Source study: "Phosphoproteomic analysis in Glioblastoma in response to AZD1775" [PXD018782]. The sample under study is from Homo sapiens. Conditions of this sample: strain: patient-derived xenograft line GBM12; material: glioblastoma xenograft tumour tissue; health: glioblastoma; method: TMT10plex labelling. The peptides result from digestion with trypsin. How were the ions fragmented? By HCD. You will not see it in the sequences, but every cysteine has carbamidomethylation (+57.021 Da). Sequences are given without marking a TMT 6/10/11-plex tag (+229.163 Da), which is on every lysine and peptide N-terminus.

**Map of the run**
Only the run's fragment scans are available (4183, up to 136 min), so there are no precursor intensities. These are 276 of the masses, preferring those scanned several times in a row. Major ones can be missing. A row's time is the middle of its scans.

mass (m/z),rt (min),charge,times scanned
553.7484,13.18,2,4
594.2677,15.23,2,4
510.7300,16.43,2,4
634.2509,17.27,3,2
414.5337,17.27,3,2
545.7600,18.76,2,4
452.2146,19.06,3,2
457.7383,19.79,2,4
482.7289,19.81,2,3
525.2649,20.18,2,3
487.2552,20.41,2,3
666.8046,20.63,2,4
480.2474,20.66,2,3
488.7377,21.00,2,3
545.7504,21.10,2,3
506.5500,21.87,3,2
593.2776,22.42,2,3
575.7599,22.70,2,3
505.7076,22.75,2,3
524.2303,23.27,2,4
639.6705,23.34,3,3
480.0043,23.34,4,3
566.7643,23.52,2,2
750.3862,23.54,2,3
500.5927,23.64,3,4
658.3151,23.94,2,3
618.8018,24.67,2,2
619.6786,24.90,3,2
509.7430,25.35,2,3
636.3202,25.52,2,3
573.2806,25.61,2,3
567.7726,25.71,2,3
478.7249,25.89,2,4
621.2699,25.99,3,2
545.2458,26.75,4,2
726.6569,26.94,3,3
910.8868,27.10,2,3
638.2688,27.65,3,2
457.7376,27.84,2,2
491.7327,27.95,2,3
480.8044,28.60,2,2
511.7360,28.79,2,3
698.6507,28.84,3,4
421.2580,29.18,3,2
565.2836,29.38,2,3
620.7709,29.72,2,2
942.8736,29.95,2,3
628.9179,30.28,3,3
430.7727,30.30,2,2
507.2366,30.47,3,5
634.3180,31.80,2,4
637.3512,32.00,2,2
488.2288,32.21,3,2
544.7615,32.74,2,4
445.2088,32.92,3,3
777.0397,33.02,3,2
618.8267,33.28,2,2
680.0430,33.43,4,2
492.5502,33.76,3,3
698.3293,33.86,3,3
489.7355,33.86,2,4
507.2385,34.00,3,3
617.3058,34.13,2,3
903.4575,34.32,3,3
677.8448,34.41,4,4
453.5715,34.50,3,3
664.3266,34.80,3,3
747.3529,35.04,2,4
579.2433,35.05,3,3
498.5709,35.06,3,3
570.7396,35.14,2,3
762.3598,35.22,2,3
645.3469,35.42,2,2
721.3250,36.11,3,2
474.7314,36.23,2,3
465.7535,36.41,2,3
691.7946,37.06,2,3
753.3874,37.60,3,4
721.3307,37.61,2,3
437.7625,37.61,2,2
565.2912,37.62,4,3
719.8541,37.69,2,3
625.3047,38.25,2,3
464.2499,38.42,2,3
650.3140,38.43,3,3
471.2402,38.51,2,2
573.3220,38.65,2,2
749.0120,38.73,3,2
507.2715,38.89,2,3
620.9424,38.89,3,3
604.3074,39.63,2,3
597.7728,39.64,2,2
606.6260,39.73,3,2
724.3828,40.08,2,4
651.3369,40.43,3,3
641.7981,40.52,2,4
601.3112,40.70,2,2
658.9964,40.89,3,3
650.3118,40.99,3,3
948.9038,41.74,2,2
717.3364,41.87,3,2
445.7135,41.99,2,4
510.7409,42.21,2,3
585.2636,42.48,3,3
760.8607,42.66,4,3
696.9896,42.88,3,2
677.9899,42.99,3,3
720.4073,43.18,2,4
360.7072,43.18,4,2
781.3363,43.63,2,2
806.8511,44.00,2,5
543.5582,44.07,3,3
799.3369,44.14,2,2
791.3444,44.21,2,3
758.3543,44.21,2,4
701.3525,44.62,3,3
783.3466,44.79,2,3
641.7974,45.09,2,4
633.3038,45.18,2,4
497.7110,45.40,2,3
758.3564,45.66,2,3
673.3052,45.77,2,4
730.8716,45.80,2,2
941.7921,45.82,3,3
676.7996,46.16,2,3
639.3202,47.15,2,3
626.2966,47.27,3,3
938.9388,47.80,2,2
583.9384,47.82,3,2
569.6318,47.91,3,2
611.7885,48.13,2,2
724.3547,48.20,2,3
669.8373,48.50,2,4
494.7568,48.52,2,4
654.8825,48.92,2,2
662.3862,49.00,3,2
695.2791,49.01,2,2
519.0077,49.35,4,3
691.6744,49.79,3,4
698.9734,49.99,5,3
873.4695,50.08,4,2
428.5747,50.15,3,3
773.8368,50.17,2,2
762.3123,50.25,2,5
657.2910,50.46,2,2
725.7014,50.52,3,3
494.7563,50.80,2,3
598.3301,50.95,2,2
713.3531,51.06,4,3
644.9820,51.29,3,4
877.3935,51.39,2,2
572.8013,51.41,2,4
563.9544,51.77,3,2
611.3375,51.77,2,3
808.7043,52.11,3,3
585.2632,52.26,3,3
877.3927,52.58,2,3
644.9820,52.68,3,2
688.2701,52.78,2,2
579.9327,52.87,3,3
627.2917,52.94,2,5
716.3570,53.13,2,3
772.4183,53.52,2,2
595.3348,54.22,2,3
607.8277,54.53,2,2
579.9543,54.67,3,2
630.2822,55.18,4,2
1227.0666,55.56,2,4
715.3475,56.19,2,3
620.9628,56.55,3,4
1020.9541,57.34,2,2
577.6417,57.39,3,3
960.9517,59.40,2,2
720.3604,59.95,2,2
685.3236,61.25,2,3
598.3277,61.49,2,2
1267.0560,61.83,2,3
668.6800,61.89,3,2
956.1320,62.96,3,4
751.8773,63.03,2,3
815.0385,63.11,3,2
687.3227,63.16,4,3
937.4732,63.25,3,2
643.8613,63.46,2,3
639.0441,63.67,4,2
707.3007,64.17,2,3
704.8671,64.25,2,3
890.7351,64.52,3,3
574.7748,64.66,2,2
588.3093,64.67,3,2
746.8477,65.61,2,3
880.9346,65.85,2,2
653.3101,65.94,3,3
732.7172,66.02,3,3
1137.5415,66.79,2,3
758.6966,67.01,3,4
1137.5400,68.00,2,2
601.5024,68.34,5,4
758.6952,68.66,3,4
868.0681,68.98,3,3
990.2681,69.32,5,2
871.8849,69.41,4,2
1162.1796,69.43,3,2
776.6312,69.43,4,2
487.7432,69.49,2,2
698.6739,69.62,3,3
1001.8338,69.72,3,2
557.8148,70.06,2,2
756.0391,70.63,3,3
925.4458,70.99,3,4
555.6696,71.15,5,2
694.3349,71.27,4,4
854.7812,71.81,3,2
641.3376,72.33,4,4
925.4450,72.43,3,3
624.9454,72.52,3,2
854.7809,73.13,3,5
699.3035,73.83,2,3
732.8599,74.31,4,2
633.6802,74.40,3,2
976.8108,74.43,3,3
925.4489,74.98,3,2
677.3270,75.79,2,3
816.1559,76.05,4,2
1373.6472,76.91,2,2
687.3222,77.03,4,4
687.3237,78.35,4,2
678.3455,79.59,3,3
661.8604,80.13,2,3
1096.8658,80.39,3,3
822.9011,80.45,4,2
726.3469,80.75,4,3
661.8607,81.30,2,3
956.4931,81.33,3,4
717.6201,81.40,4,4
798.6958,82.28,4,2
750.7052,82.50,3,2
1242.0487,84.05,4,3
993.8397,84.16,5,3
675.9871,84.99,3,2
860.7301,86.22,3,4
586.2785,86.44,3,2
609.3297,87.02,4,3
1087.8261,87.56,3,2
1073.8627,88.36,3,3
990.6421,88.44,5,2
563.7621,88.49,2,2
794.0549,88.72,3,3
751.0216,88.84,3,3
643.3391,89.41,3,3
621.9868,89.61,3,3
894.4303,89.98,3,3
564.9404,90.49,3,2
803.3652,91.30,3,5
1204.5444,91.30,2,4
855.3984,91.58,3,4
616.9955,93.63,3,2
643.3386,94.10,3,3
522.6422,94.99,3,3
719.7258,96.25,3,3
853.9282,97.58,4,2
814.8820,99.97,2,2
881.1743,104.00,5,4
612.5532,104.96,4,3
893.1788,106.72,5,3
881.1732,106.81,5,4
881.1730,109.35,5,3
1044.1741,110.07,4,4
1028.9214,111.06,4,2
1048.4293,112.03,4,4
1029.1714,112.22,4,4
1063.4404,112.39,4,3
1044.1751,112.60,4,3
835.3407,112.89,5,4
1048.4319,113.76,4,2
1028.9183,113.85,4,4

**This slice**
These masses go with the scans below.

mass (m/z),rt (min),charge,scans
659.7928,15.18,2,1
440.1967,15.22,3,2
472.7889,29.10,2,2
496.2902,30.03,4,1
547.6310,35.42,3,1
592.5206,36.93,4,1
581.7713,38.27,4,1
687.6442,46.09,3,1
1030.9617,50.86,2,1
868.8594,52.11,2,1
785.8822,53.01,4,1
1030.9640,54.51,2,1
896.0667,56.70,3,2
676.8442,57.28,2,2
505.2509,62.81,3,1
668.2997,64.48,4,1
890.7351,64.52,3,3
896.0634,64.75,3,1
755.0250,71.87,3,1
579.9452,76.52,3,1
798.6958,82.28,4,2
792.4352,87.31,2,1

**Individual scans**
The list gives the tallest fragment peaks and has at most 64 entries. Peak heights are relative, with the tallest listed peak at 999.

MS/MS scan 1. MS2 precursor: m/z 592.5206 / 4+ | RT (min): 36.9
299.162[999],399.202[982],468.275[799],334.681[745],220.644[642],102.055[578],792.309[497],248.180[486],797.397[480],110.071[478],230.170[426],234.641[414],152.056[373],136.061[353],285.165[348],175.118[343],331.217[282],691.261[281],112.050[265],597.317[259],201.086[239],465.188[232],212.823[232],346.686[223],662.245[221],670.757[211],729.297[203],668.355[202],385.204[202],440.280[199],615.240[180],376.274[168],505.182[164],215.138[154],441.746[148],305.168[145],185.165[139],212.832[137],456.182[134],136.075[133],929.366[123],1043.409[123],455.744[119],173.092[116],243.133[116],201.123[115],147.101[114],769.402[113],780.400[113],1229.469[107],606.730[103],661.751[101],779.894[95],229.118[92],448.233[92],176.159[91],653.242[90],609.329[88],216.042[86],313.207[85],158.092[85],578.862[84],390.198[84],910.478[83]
Match: THEAEIVEGENHTY[+79.9663]CIR (confidence 99%)
Identified fragments: Imm-E at 102.055 | Imm-H at 110.071 | Imm-Y at 136.075 | y1-17 at 158.092 | int(EA-28) at 173.092 | y1 at 175.118 | int(EA) at 201.086 | int(VE-28) at 201.123 | int(EI-28) at 215.138 | Imm-Y(ph) at 216.042 | int(VE) at 229.118 | intact tag at 230.170 | b2^2 at 234.641 | int(EI) at 243.133 | b3^2 at 299.162 | b1 at 331.217 | b4^2 at 334.681 | b5-18^2 at 390.198 | b5^2 at 399.202 | a2 at 440.280 | y3 at 448.233 | b6^2 at 455.744 | y6-18^2 at 456.182 | y6^2 at 465.188 | b2 at 468.275 | b3 at 597.317 | y9-17^2 at 606.730 | y9^2 at 615.240 | b4 at 668.355 | y10-18^2 at 670.757 | y4 at 691.261 | y11^2 at 729.297 | a5 at 769.402 | y5 at 792.309 | b5 at 797.397 | b6 at 910.478 | y6 at 929.366 | y7 at 1043.409 | y9 at 1229.469

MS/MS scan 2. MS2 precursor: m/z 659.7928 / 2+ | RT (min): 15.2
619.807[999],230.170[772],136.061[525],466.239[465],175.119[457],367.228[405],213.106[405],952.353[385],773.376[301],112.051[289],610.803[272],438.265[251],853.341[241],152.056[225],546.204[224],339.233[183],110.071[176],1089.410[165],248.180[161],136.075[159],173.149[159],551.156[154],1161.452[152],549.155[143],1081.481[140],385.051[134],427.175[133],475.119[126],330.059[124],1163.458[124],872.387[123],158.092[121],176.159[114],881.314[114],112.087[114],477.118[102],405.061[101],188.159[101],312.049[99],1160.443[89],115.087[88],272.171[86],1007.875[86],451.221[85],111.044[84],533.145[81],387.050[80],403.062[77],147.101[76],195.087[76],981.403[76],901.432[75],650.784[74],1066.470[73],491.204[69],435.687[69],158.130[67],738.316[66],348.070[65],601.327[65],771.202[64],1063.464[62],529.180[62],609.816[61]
Match: HAYGDQY[+79.9663]R (confidence 75%) / HAY[+79.9663]GDQYR (confidence 20%)
The doubt is over which residue is modified.
Identified fragments for the first candidate: Imm-H at 110.071 | Imm-R-17 at 112.087 | Imm-Y at 136.075 | y1-17 at 158.092 | y1 at 175.119 | intact tag at 230.170 | a1 at 339.233 | b1 at 367.228 | b2 at 438.265 | b6^2 at 451.221 | y3-17 at 529.180 | y3 at 546.204 | b3 at 601.327 | precursor-98^2 at 610.803 | precursor-18^2 at 650.784 | b5 at 773.376 | y6 at 881.314 | b6 at 901.432 | y7 at 952.353

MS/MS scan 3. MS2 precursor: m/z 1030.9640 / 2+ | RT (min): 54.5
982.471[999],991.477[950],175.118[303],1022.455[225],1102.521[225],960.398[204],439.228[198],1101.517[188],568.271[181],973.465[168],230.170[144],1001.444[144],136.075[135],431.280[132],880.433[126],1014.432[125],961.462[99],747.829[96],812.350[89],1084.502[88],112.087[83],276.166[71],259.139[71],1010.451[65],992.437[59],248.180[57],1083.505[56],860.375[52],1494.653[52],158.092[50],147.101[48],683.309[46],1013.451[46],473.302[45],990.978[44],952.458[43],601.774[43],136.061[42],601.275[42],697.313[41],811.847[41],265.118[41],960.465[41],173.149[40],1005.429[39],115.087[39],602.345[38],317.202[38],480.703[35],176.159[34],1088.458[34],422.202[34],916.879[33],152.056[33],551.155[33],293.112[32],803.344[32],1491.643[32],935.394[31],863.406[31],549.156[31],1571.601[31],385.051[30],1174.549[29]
Match: SREY[+79.9663]DQLYEEYTR (confidence 99%)
Identified fragments: Imm-R-17 at 112.087 | Imm-Y at 136.075 | y1-17 at 158.092 | y1 at 175.118 | intact tag at 230.170 | y2-17 at 259.139 | y2 at 276.166 | b1 at 317.202 | y3-17 at 422.202 | y3 at 439.228 | b2 at 473.302 | y4 at 568.271 | b7^2 at 601.275 | b7^2 13C at 601.774 | b3 at 602.345 | y5 at 697.313 | b10^2 at 811.847 | y6 at 860.375 | b12-17^2 at 935.394 | b5 at 960.398 | y7 at 973.465 | precursor-17^2 at 1022.455 | y8-18 at 1083.505 | b6 at 1088.458 | y8 at 1101.517 | y8 13C at 1102.521 | y11-17 at 1571.601

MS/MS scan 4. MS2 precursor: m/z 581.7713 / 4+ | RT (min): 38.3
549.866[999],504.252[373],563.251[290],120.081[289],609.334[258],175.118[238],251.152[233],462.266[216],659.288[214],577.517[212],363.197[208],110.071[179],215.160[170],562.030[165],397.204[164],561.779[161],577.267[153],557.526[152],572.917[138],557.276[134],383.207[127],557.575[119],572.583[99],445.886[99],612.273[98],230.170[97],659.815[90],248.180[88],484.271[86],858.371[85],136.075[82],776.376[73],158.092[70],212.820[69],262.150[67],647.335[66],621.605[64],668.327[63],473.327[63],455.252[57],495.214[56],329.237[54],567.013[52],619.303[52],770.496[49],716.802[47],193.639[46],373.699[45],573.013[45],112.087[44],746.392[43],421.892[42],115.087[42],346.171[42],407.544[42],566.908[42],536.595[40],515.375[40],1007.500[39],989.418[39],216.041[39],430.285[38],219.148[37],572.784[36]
Match: RDYEVDGRDY[+79.9663]HFVTSR (confidence 99%)
Identified fragments: Imm-H at 110.071 | Imm-R-17 at 112.087 | Imm-F at 120.081 | Imm-Y at 136.075 | y1-17 at 158.092 | y1 at 175.118 | b1^2 at 193.639 | Imm-Y(ph) at 216.041 | intact tag at 230.170 | b2^2 at 251.152 | y2 at 262.150 | y3-17 at 346.171 | y3 at 363.197 | y6^2 at 373.699 | b4^2 at 397.204 | b8^3 at 407.544 | b9^3 at 445.886 | y4 at 462.266 | b2-17 at 484.271 | y7^2 at 495.214 | b6^2 at 504.252 | precursor-98^4 at 557.276 | precursor-98^4 13C at 557.526 | b11^3 at 572.583 | b11^3 13C at 572.917 | precursor-18^4 at 577.267 | precursor-17^4 at 577.517 | y5 at 609.334 | b12^3 at 621.605 | b3-17 at 647.335 | y10^2 at 659.288 | b9-17^2 at 659.815 | b9^2 at 668.327 | y11^2 at 716.802 | y6 at 746.392 | b4-17 at 776.376 | b11^2 at 858.371 | y7 at 989.418 | b6 at 1007.500

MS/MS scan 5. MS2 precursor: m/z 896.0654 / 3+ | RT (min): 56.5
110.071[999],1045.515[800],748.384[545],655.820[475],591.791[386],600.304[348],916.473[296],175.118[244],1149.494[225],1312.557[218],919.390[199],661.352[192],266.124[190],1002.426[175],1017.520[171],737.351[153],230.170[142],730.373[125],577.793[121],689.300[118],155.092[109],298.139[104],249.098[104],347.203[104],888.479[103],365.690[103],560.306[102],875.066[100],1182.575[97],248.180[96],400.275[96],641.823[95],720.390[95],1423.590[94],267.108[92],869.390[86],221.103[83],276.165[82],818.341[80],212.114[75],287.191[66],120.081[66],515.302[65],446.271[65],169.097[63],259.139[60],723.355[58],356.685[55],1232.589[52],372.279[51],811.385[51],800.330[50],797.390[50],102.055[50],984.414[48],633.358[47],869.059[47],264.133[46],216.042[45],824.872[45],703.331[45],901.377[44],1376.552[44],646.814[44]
Match: GLCTSPAEHQYFM[+15.9949]TEY[+79.9663]VATR (confidence 99%)
Identified fragments: Imm-E at 102.055 | Imm-H at 110.071 | Imm-F at 120.081 | int(PA) at 169.097 | y1 at 175.118 | Imm-Y(ph) at 216.042 | intact tag at 230.170 | int(EH-18) at 249.098 | y2-17 at 259.139 | int(HQ) at 266.124 | int(EH) at 267.108 | y2 at 276.165 | b1 at 287.191 | int(PAE) at 298.139 | y3 at 347.203 | a2 at 372.279 | b2 at 400.275 | y4 at 446.271 | b3 at 560.306 | b9^2 at 591.791 | a4 at 633.358 | b10-18^2 at 646.814 | b10^2 at 655.820 | b4 at 661.352 | y5 at 689.300 | a5 at 720.390 | b5-18 at 730.373 | b11^2 at 737.351 | b5 at 748.384 | y6-18 at 800.330 | y6 at 818.341 | a7 at 888.479 | y7-18 at 901.377 | b7 at 916.473 | y7 at 919.390 | y8-64 at 1002.426 | a8 at 1017.520 | b8 at 1045.515 | y9-64 at 1149.494 | b9 at 1182.575 | y10-64 at 1312.557 | y10 at 1376.552

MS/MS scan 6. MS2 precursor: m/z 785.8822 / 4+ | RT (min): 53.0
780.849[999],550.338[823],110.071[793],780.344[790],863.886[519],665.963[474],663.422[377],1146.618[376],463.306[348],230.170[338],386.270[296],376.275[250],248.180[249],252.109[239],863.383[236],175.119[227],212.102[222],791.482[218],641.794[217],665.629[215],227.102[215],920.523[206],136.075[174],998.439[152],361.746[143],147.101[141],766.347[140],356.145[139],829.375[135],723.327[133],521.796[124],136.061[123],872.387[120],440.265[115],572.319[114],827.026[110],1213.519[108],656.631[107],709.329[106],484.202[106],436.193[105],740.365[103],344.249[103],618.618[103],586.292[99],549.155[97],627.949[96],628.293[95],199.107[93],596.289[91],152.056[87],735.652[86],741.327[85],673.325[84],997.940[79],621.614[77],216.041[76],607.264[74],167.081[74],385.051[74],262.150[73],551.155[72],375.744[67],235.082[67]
Match: RPPGLEY[+79.9663]CYNPSHNPEEQLSSK (confidence 60%) / RPPGLEYCY[+79.9663]NPSHNPEEQLSSK (confidence 30%)
The doubt is over which residue is modified.
Identified fragments for the first candidate: Imm-H at 110.071 | Imm-Y at 136.075 | int(PE-28) at 199.107 | int(NP) at 212.102 | Imm-Y(ph) at 216.041 | int(PE) at 227.102 | intact tag at 230.170 | int(HN) at 252.109 | int(PEE) at 356.145 | b5^2 at 375.744 | y1 at 376.275 | b1 at 386.270 | int(NPSH) at 436.193 | b6^2 at 440.265 | y2 at 463.306 | int(PEEQ) at 484.202 | y3 at 550.338 | b8^2 at 641.794 | y4 at 663.422 | b14^3 at 665.629 | b14^3 13C at 665.963 | b9^2 at 723.327 | b10^2 at 780.344 | b10^2 13C at 780.849 | y5 at 791.482 | b12-18^2 at 863.383 | b12^2 at 872.387 | y6 at 920.523 | b14^2 at 997.940 | b14^2 13C at 998.439 | y8 at 1146.618

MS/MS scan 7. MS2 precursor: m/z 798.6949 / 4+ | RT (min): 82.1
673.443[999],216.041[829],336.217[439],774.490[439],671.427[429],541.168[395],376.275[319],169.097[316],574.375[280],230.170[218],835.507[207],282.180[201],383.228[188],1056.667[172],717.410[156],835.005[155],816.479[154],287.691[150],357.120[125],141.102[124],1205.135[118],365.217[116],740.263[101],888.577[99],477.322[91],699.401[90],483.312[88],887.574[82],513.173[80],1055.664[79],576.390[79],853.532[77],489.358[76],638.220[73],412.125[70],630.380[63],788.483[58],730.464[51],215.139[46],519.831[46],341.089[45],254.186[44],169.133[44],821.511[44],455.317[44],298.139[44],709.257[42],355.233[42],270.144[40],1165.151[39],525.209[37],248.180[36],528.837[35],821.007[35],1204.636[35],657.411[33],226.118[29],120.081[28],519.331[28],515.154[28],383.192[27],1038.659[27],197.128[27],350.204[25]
Match: GPVFSVPVGEIKPQGVY[+79.9663]DIPPTK (confidence 90%)
Identified fragments: Imm-F at 120.081 | Imm-Y(ph) at 216.041 | intact tag at 230.170 | y3^2 at 287.691 | y4^2 at 336.217 | y1 at 376.275 | int(PVGE) at 383.192 | int(SVPV) at 383.228 | a3 at 455.317 | y2 at 477.322 | b3 at 483.312 | int(GVY[+79.9663]D) at 515.154 | y3 at 574.375 | b4 at 630.380 | int(GEIK) at 657.411 | y4 at 671.427 | b5-18 at 699.401 | b5 at 717.410 | int(PQGVY[+79.9663]D) at 740.263 | a6 at 788.483 | b6 at 816.479 | b12^2 at 835.005 | b12^2 13C at 835.507 | int(PVGEIK) at 853.532 | b18^2 at 1204.636

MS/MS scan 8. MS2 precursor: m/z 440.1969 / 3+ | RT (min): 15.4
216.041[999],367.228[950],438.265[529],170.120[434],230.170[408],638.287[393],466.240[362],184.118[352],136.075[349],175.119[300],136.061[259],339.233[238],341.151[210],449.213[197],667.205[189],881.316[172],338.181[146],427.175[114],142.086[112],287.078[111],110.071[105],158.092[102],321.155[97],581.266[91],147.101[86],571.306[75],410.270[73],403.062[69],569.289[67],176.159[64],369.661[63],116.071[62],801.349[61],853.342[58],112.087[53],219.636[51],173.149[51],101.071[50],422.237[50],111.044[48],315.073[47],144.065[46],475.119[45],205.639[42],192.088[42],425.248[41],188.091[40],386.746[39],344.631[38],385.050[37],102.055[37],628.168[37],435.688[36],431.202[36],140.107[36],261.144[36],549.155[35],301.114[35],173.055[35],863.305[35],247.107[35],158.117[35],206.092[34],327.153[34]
Match: HAY[+79.9663]GDQYR (confidence 99%)
Identified fragments: Imm-Q at 101.071 | Imm-H at 110.071 | Imm-R-17 at 112.087 | Imm-Y at 136.075 | y1-17 at 158.092 | int(GD) at 173.055 | y1 at 175.119 | b1^2 at 184.118 | Imm-Y(ph) at 216.041 | b2^2 at 219.636 | intact tag at 230.170 | int(AY[+79.9663]-28) at 287.078 | int(GDQ) at 301.114 | int(AY[+79.9663]) at 315.073 | y2-17 at 321.155 | y2 at 338.181 | a1 at 339.233 | b3^2 at 341.151 | b1 at 367.228 | b4^2 at 369.661 | a2 at 410.270 | b5^2 at 427.175 | b2 at 438.265 | y3-17 at 449.213 | y3 at 466.240 | y4 at 581.266 | y5 at 638.287 | b5 at 853.342 | y6-18 at 863.305 | y6 at 881.316

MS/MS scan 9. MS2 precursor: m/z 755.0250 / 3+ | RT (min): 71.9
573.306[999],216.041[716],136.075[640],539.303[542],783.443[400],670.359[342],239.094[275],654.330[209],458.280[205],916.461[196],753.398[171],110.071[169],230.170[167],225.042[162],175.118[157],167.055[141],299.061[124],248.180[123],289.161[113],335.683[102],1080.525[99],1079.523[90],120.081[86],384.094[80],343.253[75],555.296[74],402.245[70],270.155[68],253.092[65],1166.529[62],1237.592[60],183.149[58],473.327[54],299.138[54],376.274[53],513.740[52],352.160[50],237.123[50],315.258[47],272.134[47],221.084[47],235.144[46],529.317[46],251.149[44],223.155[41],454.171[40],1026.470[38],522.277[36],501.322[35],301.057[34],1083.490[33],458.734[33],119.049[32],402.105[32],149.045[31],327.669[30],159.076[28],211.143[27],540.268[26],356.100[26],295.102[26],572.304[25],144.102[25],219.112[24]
Match: IDDPIY[+79.9663]GTYYVDHINR (confidence 99%)
Identified fragments: Imm-H at 110.071 | Imm-Y at 136.075 | int(GT) at 159.076 | y1 at 175.118 | int(PI-28) at 183.149 | int(PI) at 211.143 | Imm-Y(ph) at 216.041 | int(HI-28) at 223.155 | intact tag at 230.170 | int(HI) at 251.149 | int(DH) at 253.092 | y4^2 at 270.155 | y2-17 at 272.134 | y2 at 289.161 | int(Y[+79.9663]G) at 301.057 | a1 at 315.258 | y5^2 at 327.669 | b1 at 343.253 | int(VDH) at 352.160 | int(Y[+79.9663]GT-18) at 384.094 | int(Y[+79.9663]GT) at 402.105 | y3 at 402.245 | int(PIY[+79.9663]) at 454.171 | b2 at 458.280 | y7^2 at 458.734 | y4-17 at 522.277 | y4 at 539.303 | y8^2 at 540.268 | b3-18 at 555.296 | b3 at 573.306 | y5 at 654.330 | b4 at 670.359 | y6 at 753.398 | b5 at 783.443 | y7 at 916.461 | b6 at 1026.470 | y8 at 1079.523 | y8 13C at 1080.525 | b7 at 1083.490 | b8-18 at 1166.529 | y10 at 1237.592

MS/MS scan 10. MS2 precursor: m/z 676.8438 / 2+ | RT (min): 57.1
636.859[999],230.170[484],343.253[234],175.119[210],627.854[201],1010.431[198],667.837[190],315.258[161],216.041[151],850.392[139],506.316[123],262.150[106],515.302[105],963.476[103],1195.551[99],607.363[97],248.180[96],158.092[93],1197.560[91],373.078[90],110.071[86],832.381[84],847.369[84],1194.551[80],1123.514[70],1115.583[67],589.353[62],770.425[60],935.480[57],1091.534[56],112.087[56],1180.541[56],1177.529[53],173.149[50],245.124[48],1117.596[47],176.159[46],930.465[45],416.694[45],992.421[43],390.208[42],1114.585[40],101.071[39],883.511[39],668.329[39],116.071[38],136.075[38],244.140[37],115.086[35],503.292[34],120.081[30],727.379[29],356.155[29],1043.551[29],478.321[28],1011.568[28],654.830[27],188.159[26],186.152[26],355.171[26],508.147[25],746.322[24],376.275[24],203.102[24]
Match: LYTY[+79.9663]IQSR (confidence 99%)
Identified fragments: Imm-Q at 101.071 | Imm-R-17 at 112.087 | Imm-Y at 136.075 | y1-17 at 158.092 | y1 at 175.119 | Imm-Y(ph) at 216.041 | intact tag at 230.170 | y2-18 at 244.140 | y2-17 at 245.124 | y2 at 262.150 | a1 at 315.258 | b1 at 343.253 | y3 at 390.208 | a2 at 478.321 | y4 at 503.292 | b2 at 506.316 | int(YTY[+79.9663]) at 508.147 | b3-18 at 589.353 | b3 at 607.363 | precursor-98^2 at 627.854 | precursor-18^2 at 667.837 | precursor-17^2 at 668.329 | y5 at 746.322 | b4-18 at 832.381 | y6 at 847.369 | b4 at 850.392 | a5 at 935.480 | b5 at 963.476 | y7-18 at 992.421 | y7 at 1010.431 | b6 at 1091.534

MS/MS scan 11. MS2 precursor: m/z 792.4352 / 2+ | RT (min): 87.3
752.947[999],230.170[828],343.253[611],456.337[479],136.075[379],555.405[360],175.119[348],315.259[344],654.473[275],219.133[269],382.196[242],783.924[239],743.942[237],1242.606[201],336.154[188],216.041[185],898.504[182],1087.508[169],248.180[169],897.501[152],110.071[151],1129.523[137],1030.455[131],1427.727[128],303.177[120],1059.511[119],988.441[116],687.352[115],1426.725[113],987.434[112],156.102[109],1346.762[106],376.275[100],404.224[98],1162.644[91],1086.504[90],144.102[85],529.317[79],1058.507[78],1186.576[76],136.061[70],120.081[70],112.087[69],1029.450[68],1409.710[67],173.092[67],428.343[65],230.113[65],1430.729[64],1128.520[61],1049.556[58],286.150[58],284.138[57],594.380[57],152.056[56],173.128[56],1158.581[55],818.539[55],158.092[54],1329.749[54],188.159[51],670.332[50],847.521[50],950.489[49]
Match: LLVVY[+79.9663]PWTQR (confidence 90%)
Identified fragments: Imm-R-17 at 112.087 | Imm-Y at 136.075 | y1-17 at 158.092 | y1 at 175.119 | Imm-Y(ph) at 216.041 | intact tag at 230.170 | y2-17 at 286.150 | y2 at 303.177 | a1 at 315.259 | b1 at 343.253 | y3 at 404.224 | a2 at 428.343 | b2 at 456.337 | b3 at 555.405 | b4 at 654.473 | y5-17 at 670.332 | y5 at 687.352 | b5 at 897.501 | y7 at 1029.450 | y8 at 1128.520

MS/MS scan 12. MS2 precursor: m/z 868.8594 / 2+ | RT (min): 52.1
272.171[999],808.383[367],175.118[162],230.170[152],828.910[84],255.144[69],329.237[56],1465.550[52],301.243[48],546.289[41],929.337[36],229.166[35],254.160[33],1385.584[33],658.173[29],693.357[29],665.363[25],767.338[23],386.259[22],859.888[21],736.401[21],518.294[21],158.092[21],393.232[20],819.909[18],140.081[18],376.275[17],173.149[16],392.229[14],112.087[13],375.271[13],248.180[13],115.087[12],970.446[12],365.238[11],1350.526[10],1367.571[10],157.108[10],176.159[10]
Match: VGCFDPY[+79.9663]SDDPR (confidence 65%) / VGCFDPYS[+79.9663]DDPR (confidence 30%)
The doubt is over which residue is modified.
Identified fragments for the first candidate: Imm-R-17 at 112.087 | y1-18 at 157.108 | y1-17 at 158.092 | y1 at 175.118 | intact tag at 230.170 | y2-18 at 254.160 | y2-17 at 255.144 | y2 at 272.171 | a1 at 301.243 | b1 at 329.237 | b2 at 386.259 | a3 at 518.294 | b3 at 546.289 | int(PY[+79.9663]SDD) at 658.173 | a4 at 665.363 | b4 at 693.357 | b5 at 808.383 | y7 at 929.337 | b9 at 1350.526 | b10 at 1465.550

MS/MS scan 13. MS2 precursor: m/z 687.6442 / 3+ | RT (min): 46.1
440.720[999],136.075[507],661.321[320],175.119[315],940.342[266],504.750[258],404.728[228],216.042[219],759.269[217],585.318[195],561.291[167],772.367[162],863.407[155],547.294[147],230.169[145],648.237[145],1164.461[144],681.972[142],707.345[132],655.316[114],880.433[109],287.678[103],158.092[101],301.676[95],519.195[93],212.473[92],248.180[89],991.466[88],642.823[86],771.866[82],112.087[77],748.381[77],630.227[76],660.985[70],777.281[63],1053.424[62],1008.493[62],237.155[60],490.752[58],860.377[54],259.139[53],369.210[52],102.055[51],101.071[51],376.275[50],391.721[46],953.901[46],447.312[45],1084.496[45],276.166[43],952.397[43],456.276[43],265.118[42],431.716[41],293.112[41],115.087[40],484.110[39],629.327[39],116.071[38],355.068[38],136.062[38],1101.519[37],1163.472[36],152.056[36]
Match: SREYDQLYEEY[+79.9663]TR (confidence 99%)
Identified fragments: Imm-Q at 101.071 | Imm-E at 102.055 | Imm-R-17 at 112.087 | Imm-Y at 136.075 | y1-17 at 158.092 | y1 at 175.119 | Imm-Y(ph) at 216.042 | intact tag at 230.169 | b2^2 at 237.155 | y2-17 at 259.139 | int(EY-28) at 265.118 | y2 at 276.166 | int(EY) at 293.112 | b3^2 at 301.676 | b5-18^2 at 431.716 | b5^2 at 440.720 | b2-17 at 456.276 | b6^2 at 504.750 | y3 at 519.195 | b7^2 at 561.291 | b3-17 at 585.318 | y4-18 at 630.227 | b8^2 at 642.823 | y4 at 648.237 | precursor-17^3 at 681.972 | b9^2 at 707.345 | b4-17 at 748.381 | y5-18 at 759.269 | b10^2 at 771.866 | y5 at 777.281 | b5-17 at 863.407 | b5 at 880.433 | y6 at 940.342 | b6-17 at 991.466 | b6 at 1008.493 | y7 at 1053.424 | y8-18 at 1163.472 | y8-17 at 1164.461

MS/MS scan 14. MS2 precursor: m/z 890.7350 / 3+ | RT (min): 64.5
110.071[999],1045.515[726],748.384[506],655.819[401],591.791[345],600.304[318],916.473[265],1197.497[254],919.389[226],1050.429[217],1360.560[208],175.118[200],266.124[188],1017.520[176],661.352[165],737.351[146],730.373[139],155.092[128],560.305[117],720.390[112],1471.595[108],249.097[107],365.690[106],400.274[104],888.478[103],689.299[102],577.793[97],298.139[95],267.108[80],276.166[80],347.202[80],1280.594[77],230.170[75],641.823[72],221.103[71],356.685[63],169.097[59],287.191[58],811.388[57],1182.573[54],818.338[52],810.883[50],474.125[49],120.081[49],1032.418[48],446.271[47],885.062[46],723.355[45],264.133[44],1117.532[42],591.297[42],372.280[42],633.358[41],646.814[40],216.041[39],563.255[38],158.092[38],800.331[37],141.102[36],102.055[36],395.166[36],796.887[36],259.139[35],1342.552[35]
Relative to scan 5, this peptide measures about 15.99 Da lighter. The peaks in common include that scan's b11^2, y1, y2, y3, y4, y5, y6 and y7. Moved by the same mass: that scan's y10 to 1360.560.
Match: GLCTSPAEHQYFMTEY[+79.9663]VATR (confidence 99%)
Identified fragments: Imm-E at 102.055 | Imm-H at 110.071 | Imm-F at 120.081 | int(PA-28) at 141.102 | y1-17 at 158.092 | int(PA) at 169.097 | y1 at 175.118 | Imm-Y(ph) at 216.041 | intact tag at 230.170 | int(EH-18) at 249.097 | y2-17 at 259.139 | int(HQ) at 266.124 | int(EH) at 267.108 | y2 at 276.166 | b1 at 287.191 | int(PAE) at 298.139 | y3 at 347.202 | a2 at 372.280 | int(EHQ) at 395.166 | b2 at 400.274 | y4 at 446.271 | int(TEY[+79.9663]) at 474.125 | b3 at 560.305 | int(PAEHQ) at 563.255 | b9^2 at 591.791 | a4 at 633.358 | b10-18^2 at 646.814 | b10^2 at 655.819 | b4 at 661.352 | y5 at 689.299 | a5 at 720.390 | b5-18 at 730.373 | b11^2 at 737.351 | b5 at 748.384 | y6-18 at 800.331 | b12^2 at 810.883 | b12^2 13C at 811.388 | y6 at 818.338 | precursor-17^3 at 885.062 | a7 at 888.478 | b7 at 916.473 | y7 at 919.389 | a8 at 1017.520 | y8-18 at 1032.418 | b8 at 1045.515 | y8 at 1050.429 | b9 at 1182.573 | y9 at 1197.497 | y10-18 at 1342.552 | y10 at 1360.560 | y11-17 at 1471.595

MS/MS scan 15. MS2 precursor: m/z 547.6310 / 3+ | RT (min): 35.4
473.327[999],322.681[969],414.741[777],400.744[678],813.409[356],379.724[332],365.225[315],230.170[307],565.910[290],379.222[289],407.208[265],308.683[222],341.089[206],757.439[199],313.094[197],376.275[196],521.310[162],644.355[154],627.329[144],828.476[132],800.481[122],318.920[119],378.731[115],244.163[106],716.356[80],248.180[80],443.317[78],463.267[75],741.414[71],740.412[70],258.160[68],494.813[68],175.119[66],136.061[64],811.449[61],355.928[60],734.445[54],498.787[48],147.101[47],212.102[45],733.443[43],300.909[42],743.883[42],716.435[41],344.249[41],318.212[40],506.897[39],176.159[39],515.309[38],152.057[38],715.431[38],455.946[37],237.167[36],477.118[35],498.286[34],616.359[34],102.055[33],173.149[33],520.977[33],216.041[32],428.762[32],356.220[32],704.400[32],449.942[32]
Match: REELAPY[+79.9663]PK (confidence 99%)
Identified fragments: Imm-E at 102.055 | Imm-Y(ph) at 216.041 | intact tag at 230.170 | y2^2 at 237.167 | b2^2 at 258.160 | int(PY[+79.9663]-28) at 313.094 | b3^2 at 322.681 | int(PY[+79.9663]) at 341.089 | y1 at 376.275 | b4^2 at 379.222 | y4^2 at 407.208 | b5^2 at 414.741 | b6^2 at 463.267 | y2 at 473.327 | b2-17 at 498.286 | b2 at 515.309 | a3 at 616.359 | b3-17 at 627.329 | b3 at 644.355 | y3 at 716.356 | b4-17 at 740.412 | b4 at 757.439 | a5 at 800.481 | b5-17 at 811.449 | y4 at 813.409 | b5 at 828.476

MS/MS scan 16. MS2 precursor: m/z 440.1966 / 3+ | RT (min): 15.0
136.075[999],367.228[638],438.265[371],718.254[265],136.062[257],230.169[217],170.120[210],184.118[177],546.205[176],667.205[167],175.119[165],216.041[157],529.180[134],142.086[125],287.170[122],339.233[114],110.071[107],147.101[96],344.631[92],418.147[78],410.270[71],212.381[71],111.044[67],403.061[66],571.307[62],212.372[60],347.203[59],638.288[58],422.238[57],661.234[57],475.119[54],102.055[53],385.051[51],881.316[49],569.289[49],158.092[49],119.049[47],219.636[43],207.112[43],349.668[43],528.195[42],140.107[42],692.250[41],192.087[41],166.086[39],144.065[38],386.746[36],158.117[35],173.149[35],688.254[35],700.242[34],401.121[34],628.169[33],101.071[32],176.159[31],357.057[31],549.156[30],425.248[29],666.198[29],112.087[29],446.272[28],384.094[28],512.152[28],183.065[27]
Same precursor as scan 8 and at about the same time. A modification may sit on another residue here, which would move the fragments between the two sites. Shared peaks include that scan's b1, b1^2, b2, b2^2, y1 and y6.
Match: HAYGDQY[+79.9663]R (confidence 99%)
Identified fragments: Imm-Q at 101.071 | Imm-H at 110.071 | Imm-R-17 at 112.087 | Imm-Y at 136.075 | y1-17 at 158.092 | y1 at 175.119 | b1^2 at 184.118 | Imm-Y(ph) at 216.041 | b2^2 at 219.636 | intact tag at 230.169 | a1 at 339.233 | b1 at 367.228 | y2-17 at 401.121 | a2 at 410.270 | y2 at 418.147 | b2 at 438.265 | y3-18 at 528.195 | y3-17 at 529.180 | y3 at 546.205 | y4 at 661.234 | y5-18 at 700.242 | y5 at 718.254 | y6 at 881.316

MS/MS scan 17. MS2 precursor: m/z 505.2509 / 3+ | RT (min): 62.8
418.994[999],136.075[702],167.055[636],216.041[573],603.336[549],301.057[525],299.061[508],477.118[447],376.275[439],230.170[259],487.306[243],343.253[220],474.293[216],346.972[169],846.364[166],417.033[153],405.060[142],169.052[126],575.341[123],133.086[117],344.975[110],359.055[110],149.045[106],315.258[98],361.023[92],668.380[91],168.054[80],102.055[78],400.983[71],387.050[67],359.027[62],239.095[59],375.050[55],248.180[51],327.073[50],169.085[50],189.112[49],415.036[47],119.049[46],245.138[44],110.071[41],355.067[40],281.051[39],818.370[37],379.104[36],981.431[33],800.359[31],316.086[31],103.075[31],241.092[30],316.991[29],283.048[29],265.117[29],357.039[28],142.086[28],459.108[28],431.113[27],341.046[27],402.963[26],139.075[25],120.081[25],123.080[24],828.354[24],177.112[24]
Match: IMEY[+79.9663]YEK (confidence 95%)
Identified fragments: Imm-E at 102.055 | Imm-Y at 136.075 | Imm-Y(ph) at 216.041 | intact tag at 230.170 | a1 at 315.258 | b1 at 343.253 | y1 at 376.275 | b2 at 474.293 | y2-18 at 487.306 | a3 at 575.341 | b3 at 603.336 | y3 at 668.380 | a4 at 818.370 | b4-18 at 828.354 | b4 at 846.364

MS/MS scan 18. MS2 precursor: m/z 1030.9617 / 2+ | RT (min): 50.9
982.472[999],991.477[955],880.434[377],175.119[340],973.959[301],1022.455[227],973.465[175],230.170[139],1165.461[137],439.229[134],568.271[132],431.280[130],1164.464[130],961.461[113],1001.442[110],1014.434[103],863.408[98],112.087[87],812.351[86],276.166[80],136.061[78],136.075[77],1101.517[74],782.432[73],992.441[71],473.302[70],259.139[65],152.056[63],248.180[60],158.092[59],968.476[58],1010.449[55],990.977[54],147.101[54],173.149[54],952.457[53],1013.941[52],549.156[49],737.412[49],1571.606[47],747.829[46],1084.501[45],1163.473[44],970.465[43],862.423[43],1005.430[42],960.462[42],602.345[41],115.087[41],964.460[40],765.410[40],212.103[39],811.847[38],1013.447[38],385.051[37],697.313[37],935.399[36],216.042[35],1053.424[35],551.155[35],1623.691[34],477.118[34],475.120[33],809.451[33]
Same neutral mass as scan 13, at another charge, but 5 min later. A modification may sit on another residue here, which would move the fragments between the two sites. Recurring here: scan 13's b5, y1, y2 and y7.
Match: SREYDQLY[+79.9663]EEYTR (confidence 99%)
Identified fragments: Imm-R-17 at 112.087 | Imm-Y at 136.075 | y1-17 at 158.092 | y1 at 175.119 | Imm-Y(ph) at 216.042 | intact tag at 230.170 | y2-17 at 259.139 | y2 at 276.166 | y3 at 439.229 | b2 at 473.302 | y4 at 568.271 | b3 at 602.345 | y5 at 697.313 | a4 at 737.412 | b4 at 765.410 | b10^2 at 811.847 | b5-18 at 862.423 | b5-17 at 863.408 | b5 at 880.434 | precursor-17^2 at 1022.455 | y7 at 1053.424 | y8-18 at 1163.473 | y8-17 at 1164.464 | y8-17 13C at 1165.461

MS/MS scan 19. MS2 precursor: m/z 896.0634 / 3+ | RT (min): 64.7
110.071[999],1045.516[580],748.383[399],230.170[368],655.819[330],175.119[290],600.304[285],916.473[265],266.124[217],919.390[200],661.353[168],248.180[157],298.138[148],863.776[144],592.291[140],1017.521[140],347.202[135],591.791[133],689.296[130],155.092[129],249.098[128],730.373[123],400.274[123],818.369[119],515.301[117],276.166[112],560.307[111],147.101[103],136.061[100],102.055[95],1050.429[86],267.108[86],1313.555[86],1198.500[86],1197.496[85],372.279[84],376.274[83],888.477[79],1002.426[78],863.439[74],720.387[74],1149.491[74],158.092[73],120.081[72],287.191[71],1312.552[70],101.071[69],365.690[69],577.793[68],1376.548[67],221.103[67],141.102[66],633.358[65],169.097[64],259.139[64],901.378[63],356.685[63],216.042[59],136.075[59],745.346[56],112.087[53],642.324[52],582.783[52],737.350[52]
Same precursor as scan 5, but 8 min later. Recurring here: that scan's b10^2, b11^2, y1, y2, y3, y5, y7 and y10.
Match: GLCTSPAEHQYFM[+15.9949]TEY[+79.9663]VATR (confidence 99%)
Identified fragments: Imm-Q at 101.071 | Imm-E at 102.055 | Imm-H at 110.071 | Imm-R-17 at 112.087 | Imm-F at 120.081 | Imm-Y at 136.075 | int(PA-28) at 141.102 | y1-17 at 158.092 | int(PA) at 169.097 | y1 at 175.119 | Imm-Y(ph) at 216.042 | intact tag at 230.170 | int(EH-18) at 249.098 | y2-17 at 259.139 | int(HQ) at 266.124 | int(EH) at 267.108 | y2 at 276.166 | b1 at 287.191 | int(PAE) at 298.138 | y3 at 347.202 | a2 at 372.279 | b2 at 400.274 | b3 at 560.307 | b9-18^2 at 582.783 | b9^2 at 591.791 | b9^2 13C at 592.291 | a4 at 633.358 | b10^2 at 655.819 | b4 at 661.353 | y5 at 689.296 | a5 at 720.387 | b5-18 at 730.373 | b11^2 at 737.350 | b5 at 748.383 | a7 at 888.477 | y7-18 at 901.378 | b7 at 916.473 | y7 at 919.390 | y8-64 at 1002.426 | a8 at 1017.521 | b8 at 1045.516 | y9-64 at 1149.491 | b18-17^2 at 1197.496 | y10-64 at 1312.552 | y10-64 13C at 1313.555 | y10 at 1376.548

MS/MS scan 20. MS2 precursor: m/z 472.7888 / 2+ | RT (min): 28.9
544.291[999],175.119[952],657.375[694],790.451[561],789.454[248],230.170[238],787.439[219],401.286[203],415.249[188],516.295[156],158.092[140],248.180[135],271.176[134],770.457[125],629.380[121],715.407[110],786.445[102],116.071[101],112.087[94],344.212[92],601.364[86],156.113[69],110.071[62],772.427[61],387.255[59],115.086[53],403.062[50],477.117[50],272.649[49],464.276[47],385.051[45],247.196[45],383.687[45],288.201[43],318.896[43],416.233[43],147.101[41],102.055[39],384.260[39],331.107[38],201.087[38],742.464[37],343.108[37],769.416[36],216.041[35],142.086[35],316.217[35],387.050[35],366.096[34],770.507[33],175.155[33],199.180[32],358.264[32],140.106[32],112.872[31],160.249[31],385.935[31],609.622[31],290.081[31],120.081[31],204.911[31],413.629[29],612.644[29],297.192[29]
Match: GGEALLR (confidence 70%) / another sequence or form (confidence 30%)
Identified fragments: Imm-E at 102.055 | Imm-R-17 at 112.087 | y1-17 at 158.092 | y1 at 175.119 | int(EA) at 201.087 | intact tag at 230.170 | y2-17 at 271.176 | y2 at 288.201 | a2 at 316.217 | b2 at 344.212 | y3-17 at 384.260 | y3 at 401.286 | precursor-17^2 at 464.276 | a4 at 516.295 | b4 at 544.291 | y5 at 601.364 | a5 at 629.380 | b5 at 657.375 | a6 at 742.464 | b6 at 770.457

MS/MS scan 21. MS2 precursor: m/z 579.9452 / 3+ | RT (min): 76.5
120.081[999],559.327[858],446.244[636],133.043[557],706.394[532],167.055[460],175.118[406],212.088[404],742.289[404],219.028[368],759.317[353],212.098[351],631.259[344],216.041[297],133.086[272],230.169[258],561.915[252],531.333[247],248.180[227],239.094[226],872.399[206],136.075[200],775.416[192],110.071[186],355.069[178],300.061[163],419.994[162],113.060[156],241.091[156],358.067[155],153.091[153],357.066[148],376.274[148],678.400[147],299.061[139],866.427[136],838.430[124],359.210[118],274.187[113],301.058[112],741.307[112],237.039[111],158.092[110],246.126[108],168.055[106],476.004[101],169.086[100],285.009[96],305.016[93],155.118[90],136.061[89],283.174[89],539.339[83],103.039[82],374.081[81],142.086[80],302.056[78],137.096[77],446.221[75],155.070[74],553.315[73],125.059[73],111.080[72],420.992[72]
Match: ESIFCIQY[+79.9663]NVR (confidence 99%)
Identified fragments: Imm-F at 120.081 | Imm-C(cam) at 133.043 | Imm-Y at 136.075 | y1-17 at 158.092 | y1 at 175.118 | Imm-Y(ph) at 216.041 | intact tag at 230.169 | y2 at 274.187 | b1 at 359.210 | b2 at 446.244 | a3 at 531.333 | b3 at 559.327 | y4 at 631.259 | a4 at 678.400 | b4 at 706.394 | y5-17 at 742.289 | y5 at 759.317 | a5 at 838.430 | b5 at 866.427 | y6 at 872.399

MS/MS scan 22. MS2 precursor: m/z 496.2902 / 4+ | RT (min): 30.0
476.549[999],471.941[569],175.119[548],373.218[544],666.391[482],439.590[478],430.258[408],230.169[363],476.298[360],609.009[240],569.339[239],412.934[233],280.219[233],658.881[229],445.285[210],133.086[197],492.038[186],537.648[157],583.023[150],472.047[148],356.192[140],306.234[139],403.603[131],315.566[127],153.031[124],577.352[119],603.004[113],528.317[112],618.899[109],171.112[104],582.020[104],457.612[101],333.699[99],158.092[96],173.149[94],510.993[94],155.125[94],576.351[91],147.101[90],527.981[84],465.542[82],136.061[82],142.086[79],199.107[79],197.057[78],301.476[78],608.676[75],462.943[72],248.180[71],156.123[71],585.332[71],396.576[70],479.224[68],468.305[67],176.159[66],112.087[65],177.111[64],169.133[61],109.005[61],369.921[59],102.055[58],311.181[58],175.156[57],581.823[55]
Match: KKY[+79.9663]EPPVPTR (confidence 98%)
Identified fragments: Imm-E at 102.055 | Imm-R-17 at 112.087 | y1-17 at 158.092 | y1 at 175.119 | intact tag at 230.169 | b2^3 at 315.566 | y6^2 at 333.699 | y3-17 at 356.192 | y3 at 373.218 | b3^3 at 396.576 | b4^3 at 439.590 | b5^3 at 471.941 | precursor-17^4 at 492.038 | y5 at 569.339 | b4^2 at 658.881 | y6 at 666.391

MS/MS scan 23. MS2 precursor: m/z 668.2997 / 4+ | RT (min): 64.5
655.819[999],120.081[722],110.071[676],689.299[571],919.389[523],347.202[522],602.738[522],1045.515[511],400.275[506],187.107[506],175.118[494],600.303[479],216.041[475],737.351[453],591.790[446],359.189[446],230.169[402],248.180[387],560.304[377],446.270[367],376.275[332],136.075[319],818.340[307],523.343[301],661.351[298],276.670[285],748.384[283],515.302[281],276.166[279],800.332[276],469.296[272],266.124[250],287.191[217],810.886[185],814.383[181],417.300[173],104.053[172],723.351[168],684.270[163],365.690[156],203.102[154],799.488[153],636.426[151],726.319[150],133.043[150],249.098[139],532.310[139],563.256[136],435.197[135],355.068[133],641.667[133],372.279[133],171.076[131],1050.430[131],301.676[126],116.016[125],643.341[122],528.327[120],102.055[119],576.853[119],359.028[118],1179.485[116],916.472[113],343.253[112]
The same neutral mass as scan 14, at another charge and at about the same time. Recurring here: scan 14's y1, y2, y3, y4, y5, y6, y7 and y8.
Match: GLCTSPAEHQYFMTEY[+79.9663]VATR (confidence 99%)
Identified fragments: Imm-E at 102.055 | Imm-M at 104.053 | Imm-H at 110.071 | Imm-F at 120.081 | Imm-C(cam) at 133.043 | Imm-Y at 136.075 | y1 at 175.118 | Imm-Y(ph) at 216.041 | intact tag at 230.169 | int(HQ) at 266.124 | y2 at 276.166 | b1 at 287.191 | y3 at 347.202 | a2 at 372.279 | b2 at 400.275 | int(PAEH) at 435.197 | y4 at 446.270 | a3 at 532.310 | b3 at 560.304 | int(PAEHQ) at 563.256 | b9^2 at 591.790 | b4-18 at 643.341 | b10^2 at 655.819 | b4 at 661.351 | y5 at 689.299 | int(PAEHQY) at 726.319 | b11^2 at 737.351 | b5 at 748.384 | y6-18 at 800.332 | b12^2 at 810.886 | y6 at 818.340 | b7 at 916.472 | y7 at 919.389 | b8 at 1045.515 | y8 at 1050.430 | y9-18 at 1179.485

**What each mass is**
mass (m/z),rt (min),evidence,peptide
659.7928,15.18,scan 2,HAYGDQY[+79.9663]R (site uncertain)
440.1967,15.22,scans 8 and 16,HAY[+79.9663]GDQYR
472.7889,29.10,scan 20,GGEALLR (uncertain)
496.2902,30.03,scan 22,KKY[+79.9663]EPPVPTR
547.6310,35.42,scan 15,REELAPY[+79.9663]PK
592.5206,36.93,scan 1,THEAEIVEGENHTY[+79.9663]CIR
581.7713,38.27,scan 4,RDYEVDGRDY[+79.9663]HFVTSR
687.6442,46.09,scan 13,SREYDQLYEEY[+79.9663]TR
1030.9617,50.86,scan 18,SREYDQLY[+79.9663]EEYTR
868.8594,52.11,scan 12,VGCFDPY[+79.9663]SDDPR (site uncertain)
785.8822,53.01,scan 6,RPPGLEY[+79.9663]CYNPSHNPEEQLSSK (site uncertain)
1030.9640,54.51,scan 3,SREY[+79.9663]DQLYEEYTR
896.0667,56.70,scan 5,GLCTSPAEHQYFM[+15.9949]TEY[+79.9663]VATR
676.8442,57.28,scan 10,LYTY[+79.9663]IQSR
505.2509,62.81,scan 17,IMEY[+79.9663]YEK
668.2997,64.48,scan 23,GLCTSPAEHQYFMTEY[+79.9663]VATR
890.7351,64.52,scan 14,GLCTSPAEHQYFMTEY[+79.9663]VATR
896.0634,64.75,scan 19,GLCTSPAEHQYFM[+15.9949]TEY[+79.9663]VATR
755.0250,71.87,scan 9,IDDPIY[+79.9663]GTYYVDHINR
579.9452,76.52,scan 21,ESIFCIQY[+79.9663]NVR
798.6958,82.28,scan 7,GPVFSVPVGEIKPQGVY[+79.9663]DIPPTK
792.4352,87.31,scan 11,LLVVY[+79.9663]PWTQR